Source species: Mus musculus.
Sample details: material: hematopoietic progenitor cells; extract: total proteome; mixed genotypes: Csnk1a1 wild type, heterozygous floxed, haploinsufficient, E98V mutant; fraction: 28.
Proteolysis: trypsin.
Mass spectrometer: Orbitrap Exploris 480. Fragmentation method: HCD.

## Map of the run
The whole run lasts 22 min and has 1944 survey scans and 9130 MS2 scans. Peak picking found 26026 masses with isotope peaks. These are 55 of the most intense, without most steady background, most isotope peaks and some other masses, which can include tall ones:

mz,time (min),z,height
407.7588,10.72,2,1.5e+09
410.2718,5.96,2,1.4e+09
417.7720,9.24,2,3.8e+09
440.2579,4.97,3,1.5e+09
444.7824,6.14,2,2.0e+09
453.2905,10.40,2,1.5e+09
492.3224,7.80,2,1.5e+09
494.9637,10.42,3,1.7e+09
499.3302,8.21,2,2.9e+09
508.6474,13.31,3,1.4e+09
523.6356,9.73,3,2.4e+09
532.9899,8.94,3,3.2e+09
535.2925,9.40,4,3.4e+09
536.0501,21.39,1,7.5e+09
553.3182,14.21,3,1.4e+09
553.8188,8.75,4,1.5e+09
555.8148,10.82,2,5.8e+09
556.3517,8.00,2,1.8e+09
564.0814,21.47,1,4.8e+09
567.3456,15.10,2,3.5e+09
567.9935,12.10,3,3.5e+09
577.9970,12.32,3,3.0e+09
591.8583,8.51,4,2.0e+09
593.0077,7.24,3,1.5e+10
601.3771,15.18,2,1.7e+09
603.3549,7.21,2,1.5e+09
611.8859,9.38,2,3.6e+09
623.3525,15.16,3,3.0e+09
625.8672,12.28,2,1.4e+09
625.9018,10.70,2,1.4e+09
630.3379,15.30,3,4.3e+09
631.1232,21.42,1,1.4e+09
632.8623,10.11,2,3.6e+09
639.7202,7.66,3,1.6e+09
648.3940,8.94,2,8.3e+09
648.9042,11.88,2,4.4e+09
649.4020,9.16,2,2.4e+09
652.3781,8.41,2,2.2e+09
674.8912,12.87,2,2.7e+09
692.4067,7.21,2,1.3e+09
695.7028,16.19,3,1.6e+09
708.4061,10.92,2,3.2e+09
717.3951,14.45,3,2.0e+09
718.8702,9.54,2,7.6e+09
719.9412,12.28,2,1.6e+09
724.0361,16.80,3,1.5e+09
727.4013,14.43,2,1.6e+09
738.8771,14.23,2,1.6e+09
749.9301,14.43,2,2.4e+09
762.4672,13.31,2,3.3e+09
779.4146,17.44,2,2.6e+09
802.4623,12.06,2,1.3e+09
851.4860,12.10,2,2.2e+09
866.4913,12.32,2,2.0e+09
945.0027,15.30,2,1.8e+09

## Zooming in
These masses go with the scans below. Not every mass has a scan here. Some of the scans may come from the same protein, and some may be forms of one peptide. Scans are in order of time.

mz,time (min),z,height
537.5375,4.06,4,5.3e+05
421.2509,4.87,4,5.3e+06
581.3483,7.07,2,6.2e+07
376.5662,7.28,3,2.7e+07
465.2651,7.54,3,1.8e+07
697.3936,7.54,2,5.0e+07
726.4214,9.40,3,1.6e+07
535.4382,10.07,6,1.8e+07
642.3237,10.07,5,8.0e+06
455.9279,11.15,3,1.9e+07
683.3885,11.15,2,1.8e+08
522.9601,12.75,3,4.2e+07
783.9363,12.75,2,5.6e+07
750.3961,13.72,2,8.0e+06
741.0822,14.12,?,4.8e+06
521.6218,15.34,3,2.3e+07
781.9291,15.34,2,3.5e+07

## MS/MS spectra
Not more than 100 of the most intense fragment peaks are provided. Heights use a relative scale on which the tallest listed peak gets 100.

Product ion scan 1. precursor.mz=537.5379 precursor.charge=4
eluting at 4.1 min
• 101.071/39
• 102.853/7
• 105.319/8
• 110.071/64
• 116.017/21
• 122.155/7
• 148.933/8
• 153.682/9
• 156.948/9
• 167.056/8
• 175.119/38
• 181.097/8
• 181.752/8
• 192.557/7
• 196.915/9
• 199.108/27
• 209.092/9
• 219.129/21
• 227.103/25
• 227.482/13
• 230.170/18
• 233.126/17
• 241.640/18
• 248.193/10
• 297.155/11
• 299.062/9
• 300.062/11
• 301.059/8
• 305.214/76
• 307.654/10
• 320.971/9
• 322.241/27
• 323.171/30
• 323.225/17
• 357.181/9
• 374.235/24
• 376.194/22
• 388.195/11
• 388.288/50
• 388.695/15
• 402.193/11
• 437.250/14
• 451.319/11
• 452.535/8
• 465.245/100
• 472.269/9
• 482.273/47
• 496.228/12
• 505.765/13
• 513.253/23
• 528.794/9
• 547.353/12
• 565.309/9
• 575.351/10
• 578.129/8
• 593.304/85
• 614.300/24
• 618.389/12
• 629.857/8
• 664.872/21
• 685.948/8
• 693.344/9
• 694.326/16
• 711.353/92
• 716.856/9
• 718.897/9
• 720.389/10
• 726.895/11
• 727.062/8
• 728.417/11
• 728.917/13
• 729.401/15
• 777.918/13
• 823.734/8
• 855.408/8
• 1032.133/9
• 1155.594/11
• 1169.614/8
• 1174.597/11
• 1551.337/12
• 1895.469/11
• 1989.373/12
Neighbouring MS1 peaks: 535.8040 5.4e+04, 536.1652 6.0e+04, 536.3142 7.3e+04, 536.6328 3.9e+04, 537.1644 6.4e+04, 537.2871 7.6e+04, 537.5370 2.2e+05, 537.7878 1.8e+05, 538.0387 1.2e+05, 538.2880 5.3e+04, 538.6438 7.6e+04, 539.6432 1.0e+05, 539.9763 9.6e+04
Matches: {"(tmtpro)-C(cam)QPEANK(tmtpro)PTHSNR": "confident, 99%"}
Protein: La ribonucleoprotein 1B (Larp1b, F6U5V1)
Matched peaks: 175.119 y1, 376.194 y3, 513.253 y4, 614.300 y5, 307.654 y5^2, 711.353 y6, 664.872 y9^2, 777.918 y11^2, 465.245 b1, 593.304 b2, 718.897 b7^2, 496.228 y4-NH3, 693.344 y6-H2O, 694.326 y6-NH3, 720.389 y10-H2O^2, 437.250 a1, 565.309 a2, 618.389 int(ANK(tmtpro)), 101.071 immonium Q, 110.071 immonium H, 305.214 whole tag

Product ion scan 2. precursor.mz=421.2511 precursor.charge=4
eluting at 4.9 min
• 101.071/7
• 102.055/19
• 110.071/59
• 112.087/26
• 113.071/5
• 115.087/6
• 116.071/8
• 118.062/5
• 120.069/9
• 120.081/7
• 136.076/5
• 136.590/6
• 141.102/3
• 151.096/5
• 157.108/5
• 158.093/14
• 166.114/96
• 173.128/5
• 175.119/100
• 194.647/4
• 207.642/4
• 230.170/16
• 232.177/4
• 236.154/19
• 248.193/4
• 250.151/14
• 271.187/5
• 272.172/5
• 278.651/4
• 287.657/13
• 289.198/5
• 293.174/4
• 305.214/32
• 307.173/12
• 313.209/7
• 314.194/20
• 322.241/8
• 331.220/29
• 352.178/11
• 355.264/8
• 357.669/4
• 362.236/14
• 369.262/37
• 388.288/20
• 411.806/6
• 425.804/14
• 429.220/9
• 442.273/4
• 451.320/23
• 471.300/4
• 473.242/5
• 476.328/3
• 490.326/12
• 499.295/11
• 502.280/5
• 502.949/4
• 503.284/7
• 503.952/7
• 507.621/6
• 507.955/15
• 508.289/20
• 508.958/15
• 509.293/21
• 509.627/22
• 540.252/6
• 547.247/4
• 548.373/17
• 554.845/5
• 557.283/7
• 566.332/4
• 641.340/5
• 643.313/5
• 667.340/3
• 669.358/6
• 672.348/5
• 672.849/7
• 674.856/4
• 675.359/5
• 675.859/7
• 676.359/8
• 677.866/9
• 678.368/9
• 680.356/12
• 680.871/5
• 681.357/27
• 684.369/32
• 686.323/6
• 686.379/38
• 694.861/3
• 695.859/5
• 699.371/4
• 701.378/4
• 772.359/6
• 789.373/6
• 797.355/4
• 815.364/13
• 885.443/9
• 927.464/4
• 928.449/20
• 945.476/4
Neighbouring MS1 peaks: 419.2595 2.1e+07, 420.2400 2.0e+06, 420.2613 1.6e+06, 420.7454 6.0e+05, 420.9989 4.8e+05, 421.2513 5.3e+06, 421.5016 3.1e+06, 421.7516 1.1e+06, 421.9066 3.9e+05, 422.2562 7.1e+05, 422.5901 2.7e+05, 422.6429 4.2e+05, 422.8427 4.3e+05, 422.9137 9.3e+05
Matches: {"(tmtpro)-K(tmtpro)LEEQDRR": "confident, 99%"}
Protein: Max dimerization protein 4 (Mxd4, Q60948)
Matched peaks: 175.119 y1, 331.220 y2, 166.114 y2^2, 287.657 y4^2, 352.178 y5^2, 945.476 y7, 473.242 y7^2, 369.262 b1^2, 425.804 b2^2, 490.326 b3^2, 554.845 b4^2, 157.108 y1-H2O, 158.093 y1-NH3, 313.209 y2-H2O, 314.194 y2-NH3, 429.220 y3-NH3, 557.283 y4-NH3, 278.651 y4-H2O^2, 686.323 y5-NH3, 815.364 y6-NH3, 927.464 y7-H2O, 928.449 y7-NH3, 101.071 immonium Q, 102.055 immonium E, 112.087 immonium R-NH3, 305.214 whole tag

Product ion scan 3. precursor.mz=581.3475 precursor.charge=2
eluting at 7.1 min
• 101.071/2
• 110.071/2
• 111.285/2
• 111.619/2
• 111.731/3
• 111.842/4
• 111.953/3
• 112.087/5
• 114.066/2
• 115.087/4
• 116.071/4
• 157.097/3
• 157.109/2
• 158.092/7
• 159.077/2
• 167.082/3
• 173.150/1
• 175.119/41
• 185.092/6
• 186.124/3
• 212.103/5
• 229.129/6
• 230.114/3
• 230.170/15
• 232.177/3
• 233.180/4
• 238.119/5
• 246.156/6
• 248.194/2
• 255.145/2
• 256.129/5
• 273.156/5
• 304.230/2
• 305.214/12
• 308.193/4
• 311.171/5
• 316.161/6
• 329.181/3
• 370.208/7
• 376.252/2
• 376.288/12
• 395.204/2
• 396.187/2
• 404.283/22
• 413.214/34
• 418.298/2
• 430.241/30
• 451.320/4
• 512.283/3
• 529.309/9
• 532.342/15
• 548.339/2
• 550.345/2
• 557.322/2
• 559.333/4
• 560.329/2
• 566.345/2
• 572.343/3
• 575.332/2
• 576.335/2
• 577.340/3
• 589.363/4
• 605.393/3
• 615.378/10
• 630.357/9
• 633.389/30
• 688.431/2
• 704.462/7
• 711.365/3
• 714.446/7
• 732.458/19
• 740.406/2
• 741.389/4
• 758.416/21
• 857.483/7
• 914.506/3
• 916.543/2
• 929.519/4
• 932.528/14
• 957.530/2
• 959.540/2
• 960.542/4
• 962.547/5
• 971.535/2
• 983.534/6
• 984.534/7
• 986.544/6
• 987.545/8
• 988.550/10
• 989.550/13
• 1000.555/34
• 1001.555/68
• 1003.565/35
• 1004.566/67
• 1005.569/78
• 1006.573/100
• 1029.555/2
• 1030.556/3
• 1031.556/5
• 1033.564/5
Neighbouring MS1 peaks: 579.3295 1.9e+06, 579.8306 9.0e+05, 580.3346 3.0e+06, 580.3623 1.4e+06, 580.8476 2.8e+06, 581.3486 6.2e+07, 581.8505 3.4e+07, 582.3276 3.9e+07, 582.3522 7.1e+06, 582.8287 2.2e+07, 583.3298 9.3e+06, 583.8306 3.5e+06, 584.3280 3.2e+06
Matches: {"(tmtpro)-VQTVPSAR": "confident, 99%"}
Protein: Speckle targeted PIP5K1A-regulated poly(A) polymerase (Tut1, Q8R3F9)
Matched peaks: 175.119 y1, 246.156 y2, 430.241 y4, 529.309 y5, 630.357 y6, 758.416 y7, 404.283 b1, 532.342 b2, 633.389 b3, 732.458 b4, 916.543 b6, 157.109 y1-H2O, 158.092 y1-NH3, 229.129 y2-NH3, 316.161 y3-NH3, 413.214 y4-NH3, 512.283 y5-NH3, 740.406 y7-H2O, 741.389 y7-NH3, 615.378 b3-H2O, 714.446 b4-H2O, 376.288 a1, 605.393 a3, 704.462 a4, 572.343 p-H2O^2, 238.119 int(PSA-H2O), 256.129 int(PSA), 311.171 int(QTV-H2O), 329.181 int(QTV), 101.071 immonium Q, 112.087 immonium R-NH3, 305.214 whole tag

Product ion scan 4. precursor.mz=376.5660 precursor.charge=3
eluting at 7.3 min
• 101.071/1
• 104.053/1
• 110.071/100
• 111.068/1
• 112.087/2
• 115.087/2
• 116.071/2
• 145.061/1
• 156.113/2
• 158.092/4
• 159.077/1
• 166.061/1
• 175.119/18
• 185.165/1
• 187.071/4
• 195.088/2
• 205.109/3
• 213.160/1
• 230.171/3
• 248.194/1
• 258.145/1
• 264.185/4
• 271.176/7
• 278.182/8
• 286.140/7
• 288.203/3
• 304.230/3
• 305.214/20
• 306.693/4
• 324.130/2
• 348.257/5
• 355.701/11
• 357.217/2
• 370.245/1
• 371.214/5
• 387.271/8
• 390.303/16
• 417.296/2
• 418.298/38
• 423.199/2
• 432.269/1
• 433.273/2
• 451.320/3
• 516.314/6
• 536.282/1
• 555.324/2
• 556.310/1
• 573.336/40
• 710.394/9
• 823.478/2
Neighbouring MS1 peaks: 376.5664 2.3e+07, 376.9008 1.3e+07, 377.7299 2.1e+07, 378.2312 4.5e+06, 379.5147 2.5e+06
Matches: {"(tmtpro)-LHGEVIR": "possible, 55%", "(tmtpro)-LHGEVLR": "possible, 40%"}
The sequence fits with Ile and with Leu.
Protein: Phosphatidylinositol 3,4,5-trisphosphate 5-phosphatase 1 (Inpp5d, Q9ES52) (or a close relative)
Matched peaks, assuming the first: 175.119 y1, 288.203 y2, 387.271 y3, 516.314 y4, 573.336 y5, 710.394 y6, 355.701 y6^2, 418.298 b1, 278.182 b2^2, 306.693 b3^2, 371.214 b4^2, 158.092 y1-NH3, 271.176 y2-NH3, 370.245 y3-NH3, 555.324 y5-H2O, 556.310 y5-NH3, 390.303 a1, 159.077 int(GE-CO), 185.165 int(VI-CO), 187.071 int(GE), 195.088 int(HG), 213.160 int(VI), 286.140 int(GEV), 324.130 int(HGE), 423.199 int(HGEV), 110.071 immonium H, 112.087 immonium R-NH3, 305.214 whole tag

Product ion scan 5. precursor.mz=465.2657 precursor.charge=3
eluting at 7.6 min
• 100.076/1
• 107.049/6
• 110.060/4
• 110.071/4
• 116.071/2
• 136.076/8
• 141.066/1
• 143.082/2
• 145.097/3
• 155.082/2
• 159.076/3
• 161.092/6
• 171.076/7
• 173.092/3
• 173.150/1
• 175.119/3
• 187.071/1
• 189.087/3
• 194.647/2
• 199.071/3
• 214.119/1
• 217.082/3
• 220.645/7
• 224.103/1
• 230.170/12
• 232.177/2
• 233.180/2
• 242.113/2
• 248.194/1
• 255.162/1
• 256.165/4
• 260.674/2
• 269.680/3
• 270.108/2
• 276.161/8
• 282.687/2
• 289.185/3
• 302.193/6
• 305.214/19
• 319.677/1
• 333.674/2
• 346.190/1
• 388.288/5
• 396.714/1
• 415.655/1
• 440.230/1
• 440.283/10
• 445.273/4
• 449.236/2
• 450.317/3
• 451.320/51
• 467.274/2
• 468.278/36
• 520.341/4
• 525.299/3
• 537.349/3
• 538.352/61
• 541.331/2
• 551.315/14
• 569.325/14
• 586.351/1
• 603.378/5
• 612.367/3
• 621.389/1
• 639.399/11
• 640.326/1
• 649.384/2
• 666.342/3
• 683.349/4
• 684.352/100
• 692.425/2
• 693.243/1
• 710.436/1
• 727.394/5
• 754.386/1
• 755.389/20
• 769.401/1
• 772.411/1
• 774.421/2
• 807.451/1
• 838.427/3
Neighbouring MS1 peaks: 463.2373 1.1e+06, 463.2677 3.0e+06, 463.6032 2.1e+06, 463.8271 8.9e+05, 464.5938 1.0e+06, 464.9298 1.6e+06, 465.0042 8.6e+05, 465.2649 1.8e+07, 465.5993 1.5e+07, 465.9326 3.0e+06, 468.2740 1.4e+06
Matches: {"(tmtpro)-YTDATSK(tmtpro)": "confident, 99%"}
Protein: DnaJ homolog subfamily C member 3 (Dnajc3, Q91YW3)
Matched peaks: 451.320 y1, 538.352 y2, 269.680 y2^2, 639.399 y3, 710.436 y4, 468.278 b1, 569.325 b2, 684.352 b3, 755.389 b4, 520.341 y2-H2O, 260.674 y2-H2O^2, 621.389 y3-H2O, 692.425 y4-H2O, 807.451 y5-H2O, 551.315 b2-H2O, 666.342 b3-H2O, 838.427 b5-H2O, 440.283 a1, 541.331 a2, 727.394 a4, 145.097 int(AT-CO), 155.082 int(AT-H2O), 159.076 int(DA-CO), 161.092 int(TS-CO), 171.076 int(TS-H2O), 173.092 int(AT), 187.071 int(DA), 189.087 int(TS), 199.071 int(TD-H2O), 217.082 int(TD), 136.076 immonium Y, 305.214 whole tag

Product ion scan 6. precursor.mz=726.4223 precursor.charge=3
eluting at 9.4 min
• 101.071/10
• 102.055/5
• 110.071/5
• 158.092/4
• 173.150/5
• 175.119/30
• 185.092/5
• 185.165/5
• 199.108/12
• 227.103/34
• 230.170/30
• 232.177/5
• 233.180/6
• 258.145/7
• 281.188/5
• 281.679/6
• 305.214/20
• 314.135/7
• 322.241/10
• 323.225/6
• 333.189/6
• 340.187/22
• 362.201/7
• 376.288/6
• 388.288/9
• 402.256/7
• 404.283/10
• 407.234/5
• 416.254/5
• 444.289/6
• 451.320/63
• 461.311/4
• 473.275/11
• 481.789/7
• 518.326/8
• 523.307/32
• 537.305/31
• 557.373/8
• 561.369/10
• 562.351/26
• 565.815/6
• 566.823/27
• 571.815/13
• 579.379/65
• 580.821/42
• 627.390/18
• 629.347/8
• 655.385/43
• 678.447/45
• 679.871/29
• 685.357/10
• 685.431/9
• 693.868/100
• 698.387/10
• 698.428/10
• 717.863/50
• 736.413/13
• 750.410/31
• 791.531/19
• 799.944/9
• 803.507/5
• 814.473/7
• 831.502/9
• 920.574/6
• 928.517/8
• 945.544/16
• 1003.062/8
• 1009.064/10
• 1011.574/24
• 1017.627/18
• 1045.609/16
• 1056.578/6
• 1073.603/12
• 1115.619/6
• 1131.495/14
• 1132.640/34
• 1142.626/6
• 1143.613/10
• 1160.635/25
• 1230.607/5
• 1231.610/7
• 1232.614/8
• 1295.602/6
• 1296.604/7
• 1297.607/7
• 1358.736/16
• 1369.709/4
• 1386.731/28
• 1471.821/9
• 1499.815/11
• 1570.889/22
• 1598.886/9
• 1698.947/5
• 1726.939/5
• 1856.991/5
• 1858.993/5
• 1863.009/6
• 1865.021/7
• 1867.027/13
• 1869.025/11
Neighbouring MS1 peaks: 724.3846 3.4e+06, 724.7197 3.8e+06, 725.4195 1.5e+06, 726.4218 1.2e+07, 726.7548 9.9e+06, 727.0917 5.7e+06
Matches: {"(tmtpro)-RLQENQSPELVQK(tmtpro)": "confident, 99%"}
Protein: Protein OS-9 (Os9, Q8K2C7)
Matched peaks: 451.320 y1, 579.379 y2, 678.447 y3, 791.531 y4, 920.574 y5, 1017.627 y6, 461.311 b1, 831.502 b4, 416.254 b4^2, 945.544 b5, 473.275 b5^2, 1073.603 b6, 537.305 b6^2, 1160.635 b7, 580.821 b7^2, 629.347 b8^2, 1386.731 b9, 693.868 b9^2, 1499.815 b10, 750.410 b10^2, 1598.886 b11, 799.944 b11^2, 1726.939 b12, 561.369 y2-H2O, 562.351 y2-NH3, 281.679 y2-NH3^2, 1698.947 y12-H2O, 557.373 b2-NH3, 685.431 b3-NH3, 814.473 b4-NH3, 928.517 b5-NH3, 1056.578 b6-NH3, 1142.626 b7-H2O, 1143.613 b7-NH3, 571.815 b7-H2O^2, 1369.709 b9-NH3, 685.357 b9-NH3^2, 803.507 a4, 1045.609 a6, 1132.640 a7, 1358.736 a9, 1471.821 a10, 1570.889 a11, 185.092 int(SP), 199.108 int(PE-CO), 227.103 int(PE), 314.135 int(SPE), 340.187 int(PEL), 101.071 immonium Q, 102.055 immonium E, 305.214 whole tag

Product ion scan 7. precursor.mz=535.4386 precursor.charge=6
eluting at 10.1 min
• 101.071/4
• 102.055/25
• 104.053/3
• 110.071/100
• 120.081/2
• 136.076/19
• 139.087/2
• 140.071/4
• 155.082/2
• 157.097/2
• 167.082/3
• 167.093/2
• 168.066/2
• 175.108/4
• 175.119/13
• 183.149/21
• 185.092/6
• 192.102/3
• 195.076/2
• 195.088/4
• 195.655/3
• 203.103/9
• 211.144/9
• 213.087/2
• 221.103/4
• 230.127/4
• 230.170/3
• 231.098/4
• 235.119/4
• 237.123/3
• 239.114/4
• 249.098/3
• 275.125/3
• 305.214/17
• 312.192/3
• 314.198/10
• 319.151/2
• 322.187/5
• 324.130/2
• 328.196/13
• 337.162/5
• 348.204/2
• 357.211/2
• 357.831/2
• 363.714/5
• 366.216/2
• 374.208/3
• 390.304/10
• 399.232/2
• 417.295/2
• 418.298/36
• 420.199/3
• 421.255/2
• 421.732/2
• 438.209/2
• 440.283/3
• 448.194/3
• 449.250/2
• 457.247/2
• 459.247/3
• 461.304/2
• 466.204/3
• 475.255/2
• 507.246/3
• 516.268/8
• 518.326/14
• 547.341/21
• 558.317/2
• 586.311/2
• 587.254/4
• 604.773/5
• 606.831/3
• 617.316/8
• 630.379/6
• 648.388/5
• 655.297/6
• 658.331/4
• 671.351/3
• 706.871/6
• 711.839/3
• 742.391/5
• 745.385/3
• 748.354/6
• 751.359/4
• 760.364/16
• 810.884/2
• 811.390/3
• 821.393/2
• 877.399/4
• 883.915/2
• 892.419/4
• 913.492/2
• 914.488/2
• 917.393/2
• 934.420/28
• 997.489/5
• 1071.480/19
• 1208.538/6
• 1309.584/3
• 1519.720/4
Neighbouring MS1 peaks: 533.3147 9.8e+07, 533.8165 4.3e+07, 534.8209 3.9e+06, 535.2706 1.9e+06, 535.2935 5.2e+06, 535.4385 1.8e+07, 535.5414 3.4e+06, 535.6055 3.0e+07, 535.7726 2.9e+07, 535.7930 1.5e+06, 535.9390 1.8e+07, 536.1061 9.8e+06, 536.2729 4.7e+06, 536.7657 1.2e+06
Matches: {"(tmtpro)-LETTEAQHPIYTPLTHHGEMTGHFR": "confident, 99%"}
Protein: Phosphatidylinositol 3,4,5-trisphosphate 5-phosphatase 1 (Inpp5d, Q9ES52)
Matched peaks: 175.119 y1, 322.187 y2, 459.247 y3, 230.127 y3^2, 516.268 y4, 617.316 y5, 748.354 y6, 877.399 y7, 934.420 y8, 1071.480 y9, 357.831 y9^3, 1208.538 y10, 604.773 y10^2, 1309.584 y11, 655.297 y11^2, 711.839 y12^2, 1519.720 y13, 760.364 y13^2, 507.246 y13^3, 810.884 y14^2, 892.419 y15^2, 997.489 y17^2, 418.298 b1, 547.341 b2, 648.388 b3, 917.393 y8-NH3, 751.359 y13-H2O^2, 883.915 y15-NH3^2, 630.379 b3-H2O, 390.304 a1, 167.093 int(HG-CO), 175.108 int(TT-CO), 183.149 int(PI-CO), 185.092 int(TT-H2O), 195.088 int(HG), 203.103 int(TT), 211.144 int(PI), 213.087 int(ET-H2O), 221.103 int(TH-H2O), 231.098 int(ET), 235.119 int(HP), 239.114 int(TH), 275.125 int(HH), 312.192 int(TPL), 324.130 int(HGE), 337.162 int(AQH), 348.204 int(HPI), 374.208 int(PIY), 449.250 int(PLTH), 466.204 int(EAQH), 475.255 int(PIYT), 586.311 int(PLTHH), 101.071 immonium Q, 102.055 immonium E, 104.053 immonium M, 110.071 immonium H, 120.081 immonium F, 136.076 immonium Y, 305.214 whole tag, 811.390 y14^2 M+1

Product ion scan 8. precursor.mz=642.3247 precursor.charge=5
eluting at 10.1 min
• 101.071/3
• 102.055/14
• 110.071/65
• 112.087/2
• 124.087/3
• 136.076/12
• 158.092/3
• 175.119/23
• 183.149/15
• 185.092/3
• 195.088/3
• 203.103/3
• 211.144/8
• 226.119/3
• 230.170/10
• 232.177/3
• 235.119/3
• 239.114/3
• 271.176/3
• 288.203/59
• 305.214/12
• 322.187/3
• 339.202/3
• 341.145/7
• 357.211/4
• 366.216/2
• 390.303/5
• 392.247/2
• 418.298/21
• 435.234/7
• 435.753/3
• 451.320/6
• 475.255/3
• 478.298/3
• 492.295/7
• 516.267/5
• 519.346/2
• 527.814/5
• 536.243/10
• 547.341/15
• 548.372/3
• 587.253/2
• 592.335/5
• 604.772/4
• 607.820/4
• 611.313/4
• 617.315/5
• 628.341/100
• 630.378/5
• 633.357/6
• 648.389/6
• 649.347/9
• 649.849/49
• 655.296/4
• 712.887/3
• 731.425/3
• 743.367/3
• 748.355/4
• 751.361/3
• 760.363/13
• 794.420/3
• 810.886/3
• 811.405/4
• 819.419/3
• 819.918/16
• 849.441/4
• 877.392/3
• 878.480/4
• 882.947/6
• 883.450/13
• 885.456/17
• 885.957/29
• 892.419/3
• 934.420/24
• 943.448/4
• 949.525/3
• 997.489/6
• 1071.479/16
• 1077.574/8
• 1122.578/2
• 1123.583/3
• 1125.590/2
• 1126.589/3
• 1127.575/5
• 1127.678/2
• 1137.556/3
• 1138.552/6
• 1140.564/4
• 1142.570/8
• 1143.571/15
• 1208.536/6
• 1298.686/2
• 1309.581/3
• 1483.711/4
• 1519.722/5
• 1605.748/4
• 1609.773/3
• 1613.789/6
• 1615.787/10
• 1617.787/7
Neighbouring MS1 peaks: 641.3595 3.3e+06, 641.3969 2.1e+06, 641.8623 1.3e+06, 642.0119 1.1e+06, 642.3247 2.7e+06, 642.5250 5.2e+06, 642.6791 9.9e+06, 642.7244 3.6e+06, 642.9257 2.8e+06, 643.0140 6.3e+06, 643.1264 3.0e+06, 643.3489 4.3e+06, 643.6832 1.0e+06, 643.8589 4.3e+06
The same neutral mass as scan 7, at another charge and at about the same time. Recurring here: scan 7's y10^2, y11, y11^2, y13, y13^2, y14^2, y15^2 and y17^2.
Matches: {"(tmtpro)-LETTEAQHPIYTPLTHHGEMTGHFR": "confident, 99%"}
Protein: Phosphatidylinositol 3,4,5-trisphosphate 5-phosphatase 1 (Inpp5d, Q9ES52)
Matched peaks: 175.119 y1, 322.187 y2, 516.267 y4, 617.315 y5, 748.355 y6, 877.392 y7, 934.420 y8, 1071.479 y9, 536.243 y9^2, 1208.536 y10, 604.772 y10^2, 1309.581 y11, 655.296 y11^2, 1519.722 y13, 760.363 y13^2, 810.886 y14^2, 892.419 y15^2, 997.489 y17^2, 418.298 b1, 547.341 b2, 648.389 b3, 878.480 b5, 1077.574 b7, 607.820 b8^2, 712.887 b10^2, 794.420 b11^2, 158.092 y1-NH3, 751.361 y13-H2O^2, 630.378 b3-H2O, 731.425 b4-H2O, 390.303 a1, 519.346 a2, 475.255 int(PIYT), 101.071 immonium Q, 102.055 immonium E, 110.071 immonium H, 112.087 immonium R-NH3, 136.076 immonium Y, 305.214 whole tag

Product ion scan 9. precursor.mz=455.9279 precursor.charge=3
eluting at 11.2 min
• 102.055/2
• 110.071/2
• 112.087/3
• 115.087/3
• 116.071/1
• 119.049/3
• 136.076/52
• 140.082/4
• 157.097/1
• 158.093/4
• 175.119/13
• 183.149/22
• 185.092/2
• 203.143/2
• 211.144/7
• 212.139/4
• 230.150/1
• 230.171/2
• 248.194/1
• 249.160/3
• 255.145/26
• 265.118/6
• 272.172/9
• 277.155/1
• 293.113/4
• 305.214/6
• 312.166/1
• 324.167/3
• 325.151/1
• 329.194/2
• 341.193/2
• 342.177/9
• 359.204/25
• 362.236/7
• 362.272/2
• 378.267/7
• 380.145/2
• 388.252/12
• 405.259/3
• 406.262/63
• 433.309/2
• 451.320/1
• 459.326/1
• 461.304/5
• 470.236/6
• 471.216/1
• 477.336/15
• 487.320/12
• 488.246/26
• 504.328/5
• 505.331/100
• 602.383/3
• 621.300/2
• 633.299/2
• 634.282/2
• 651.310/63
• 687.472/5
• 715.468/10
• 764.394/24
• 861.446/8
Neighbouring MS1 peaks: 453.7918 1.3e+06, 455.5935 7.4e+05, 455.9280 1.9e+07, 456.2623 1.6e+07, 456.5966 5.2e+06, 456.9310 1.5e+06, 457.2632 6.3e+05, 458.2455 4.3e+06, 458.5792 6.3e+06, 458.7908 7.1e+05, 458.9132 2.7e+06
Matches: {"(tmtpro)-TVPLYESPR": "confident, 99%"}
Protein: DNA damage-binding protein 1 (Ddb1, Q3U1J4)
Matched peaks: 175.119 y1, 272.172 y2, 359.204 y3, 488.246 y4, 651.310 y5, 764.394 y6, 861.446 y7, 406.262 b1, 505.331 b2, 602.383 b3, 715.468 b4, 158.093 y1-NH3, 255.145 y2-NH3, 341.193 y3-H2O, 342.177 y3-NH3, 470.236 y4-H2O, 471.216 y4-NH3, 633.299 y5-H2O, 634.282 y5-NH3, 487.320 b2-H2O, 378.267 a1, 477.336 a2, 687.472 a4, 157.097 int(SP-CO), 183.149 int(PL-CO), 185.092 int(SP), 211.144 int(PL), 249.160 int(LY-CO), 265.118 int(YE-CO), 277.155 int(LY), 293.113 int(YE), 380.145 int(YES), 102.055 immonium E, 112.087 immonium R-NH3, 136.076 immonium Y, 305.214 whole tag

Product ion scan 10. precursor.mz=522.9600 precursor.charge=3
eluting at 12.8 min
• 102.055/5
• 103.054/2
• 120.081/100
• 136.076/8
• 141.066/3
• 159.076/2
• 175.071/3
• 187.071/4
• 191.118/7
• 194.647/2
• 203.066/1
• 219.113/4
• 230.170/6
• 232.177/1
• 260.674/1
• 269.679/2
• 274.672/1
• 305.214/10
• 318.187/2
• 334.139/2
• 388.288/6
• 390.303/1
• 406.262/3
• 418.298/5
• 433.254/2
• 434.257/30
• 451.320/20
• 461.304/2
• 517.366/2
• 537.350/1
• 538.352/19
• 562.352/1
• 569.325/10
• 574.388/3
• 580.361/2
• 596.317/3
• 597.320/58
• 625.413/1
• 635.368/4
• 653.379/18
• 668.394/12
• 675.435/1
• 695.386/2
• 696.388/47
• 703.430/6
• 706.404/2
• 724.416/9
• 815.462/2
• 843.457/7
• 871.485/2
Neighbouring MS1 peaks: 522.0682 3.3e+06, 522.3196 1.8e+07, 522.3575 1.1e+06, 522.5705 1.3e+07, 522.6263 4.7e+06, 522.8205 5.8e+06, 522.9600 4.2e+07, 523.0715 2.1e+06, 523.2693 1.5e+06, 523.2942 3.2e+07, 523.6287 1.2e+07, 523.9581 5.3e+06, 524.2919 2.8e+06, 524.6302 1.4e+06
Matches: {"(tmtpro)-EYVFADSK(tmtpro)": "confident, 99%"}
Protein: Phosphatidylinositol 3,4,5-trisphosphate 5-phosphatase 1 (Inpp5d, Q9ES52)
Matched peaks: 451.320 y1, 538.352 y2, 269.679 y2^2, 653.379 y3, 724.416 y4, 871.485 y5, 434.257 b1, 597.320 b2, 696.388 b3, 843.457 b4, 260.674 y2-H2O^2, 635.368 y3-H2O, 318.187 y3-H2O^2, 706.404 y4-H2O, 406.262 a1, 569.325 a2, 668.394 a3, 815.462 a4, 159.076 int(AD-CO), 175.071 int(DS-CO), 187.071 int(AD), 191.118 int(FA-CO), 203.066 int(DS), 219.113 int(FA), 334.139 int(FAD), 102.055 immonium E, 120.081 immonium F, 136.076 immonium Y, 305.214 whole tag

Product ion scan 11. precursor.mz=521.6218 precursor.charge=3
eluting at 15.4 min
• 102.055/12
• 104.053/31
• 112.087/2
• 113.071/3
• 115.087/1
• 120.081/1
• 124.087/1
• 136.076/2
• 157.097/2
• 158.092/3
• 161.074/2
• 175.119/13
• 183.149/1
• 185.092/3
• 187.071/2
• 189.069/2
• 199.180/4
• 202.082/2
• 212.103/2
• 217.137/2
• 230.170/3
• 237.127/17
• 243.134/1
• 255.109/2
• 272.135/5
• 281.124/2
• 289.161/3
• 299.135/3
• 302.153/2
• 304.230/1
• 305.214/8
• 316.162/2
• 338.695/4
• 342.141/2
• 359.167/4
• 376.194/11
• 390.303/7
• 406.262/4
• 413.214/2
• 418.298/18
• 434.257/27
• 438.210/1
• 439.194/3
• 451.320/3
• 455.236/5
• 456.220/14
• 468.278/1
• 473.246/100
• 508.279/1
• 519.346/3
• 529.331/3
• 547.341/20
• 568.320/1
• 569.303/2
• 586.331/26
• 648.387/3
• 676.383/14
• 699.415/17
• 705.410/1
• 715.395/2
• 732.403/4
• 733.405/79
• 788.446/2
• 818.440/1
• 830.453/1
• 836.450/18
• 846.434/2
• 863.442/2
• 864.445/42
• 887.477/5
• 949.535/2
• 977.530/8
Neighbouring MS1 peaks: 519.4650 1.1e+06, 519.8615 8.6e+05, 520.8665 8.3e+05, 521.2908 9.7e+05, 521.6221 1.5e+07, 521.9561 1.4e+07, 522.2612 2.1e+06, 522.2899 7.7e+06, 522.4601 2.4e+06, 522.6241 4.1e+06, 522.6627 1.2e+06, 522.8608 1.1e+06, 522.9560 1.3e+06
Matches: {"(tmtpro)-ELEGMLLPSNR": "confident, 99%"}
Protein: Protein OS-9 (Os9, Q8K2C7)
Matched peaks: 175.119 y1, 289.161 y2, 376.194 y3, 473.246 y4, 237.127 y4^2, 586.331 y5, 699.415 y6, 830.453 y7, 887.477 y8, 434.257 b1, 547.341 b2, 676.383 b3, 733.405 b4, 864.445 b5, 977.530 b6, 158.092 y1-NH3, 272.135 y2-NH3, 359.167 y3-NH3, 455.236 y4-H2O, 456.220 y4-NH3, 568.320 y5-H2O, 569.303 y5-NH3, 529.331 b2-H2O, 715.395 b4-H2O, 846.434 b5-H2O, 406.262 a1, 519.346 a2, 648.387 a3, 705.410 a4, 836.450 a5, 949.535 a6, 157.097 int(PS-CO), 161.074 int(GM-CO), 185.092 int(PS), 187.071 int(EG), 189.069 int(GM), 202.082 int(SN), 243.134 int(LE), 281.124 int(PSN-H2O), 299.135 int(PSN), 302.153 int(GML), 102.055 immonium E, 104.053 immonium M, 112.087 immonium R-NH3, 305.214 whole tag

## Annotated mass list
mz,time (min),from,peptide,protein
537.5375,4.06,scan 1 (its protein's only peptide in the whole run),(tmtpro)-C(cam)QPEANK(tmtpro)PTHSNR,Larp1b (rests on one peptide)
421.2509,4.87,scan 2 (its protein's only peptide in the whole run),(tmtpro)-K(tmtpro)LEEQDRR,Mxd4 (rests on one peptide)
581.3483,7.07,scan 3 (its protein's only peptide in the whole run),(tmtpro)-VQTVPSAR,Tut1 (rests on one peptide)
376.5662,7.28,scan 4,(tmtpro)-LHGEVIR (I or L uncertain),Inpp5d (or a close relative)
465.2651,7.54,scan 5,(tmtpro)-YTDATSK(tmtpro),Dnajc3
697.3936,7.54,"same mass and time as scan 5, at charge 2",(tmtpro)-YTDATSK(tmtpro),Dnajc3
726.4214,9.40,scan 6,(tmtpro)-RLQENQSPELVQK(tmtpro),Os9
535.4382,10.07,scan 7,(tmtpro)-LETTEAQHPIYTPLTHHGEMTGHFR,Inpp5d
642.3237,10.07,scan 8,(tmtpro)-LETTEAQHPIYTPLTHHGEMTGHFR,Inpp5d
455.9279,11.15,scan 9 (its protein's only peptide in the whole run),(tmtpro)-TVPLYESPR,Ddb1 (rests on one peptide)
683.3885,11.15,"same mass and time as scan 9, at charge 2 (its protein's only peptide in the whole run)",(tmtpro)-TVPLYESPR,Ddb1 (rests on one peptide)
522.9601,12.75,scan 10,(tmtpro)-EYVFADSK(tmtpro),Inpp5d
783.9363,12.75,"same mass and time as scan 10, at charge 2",(tmtpro)-EYVFADSK(tmtpro),Inpp5d
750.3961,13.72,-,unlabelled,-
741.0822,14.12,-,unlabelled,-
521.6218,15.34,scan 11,(tmtpro)-ELEGMLLPSNR,Os9
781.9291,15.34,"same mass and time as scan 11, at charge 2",(tmtpro)-ELEGMLLPSNR,Os9

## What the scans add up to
- Scans 4, 7, 8 and 10: 3 peptides of Phosphatidylinositol 3,4,5-trisphosphate 5-phosphatase 1 (Inpp5d, Q9ES52). These scans cover residues 223-229, 375-382 and 827-851 of its 1191 residues. 1 of the peptides could also come from a close relative.
- Scans 6 and 11: 2 peptides of Protein OS-9 (Os9, Q8K2C7). These scans cover residues 444-454 and 508-520 of its 672 residues.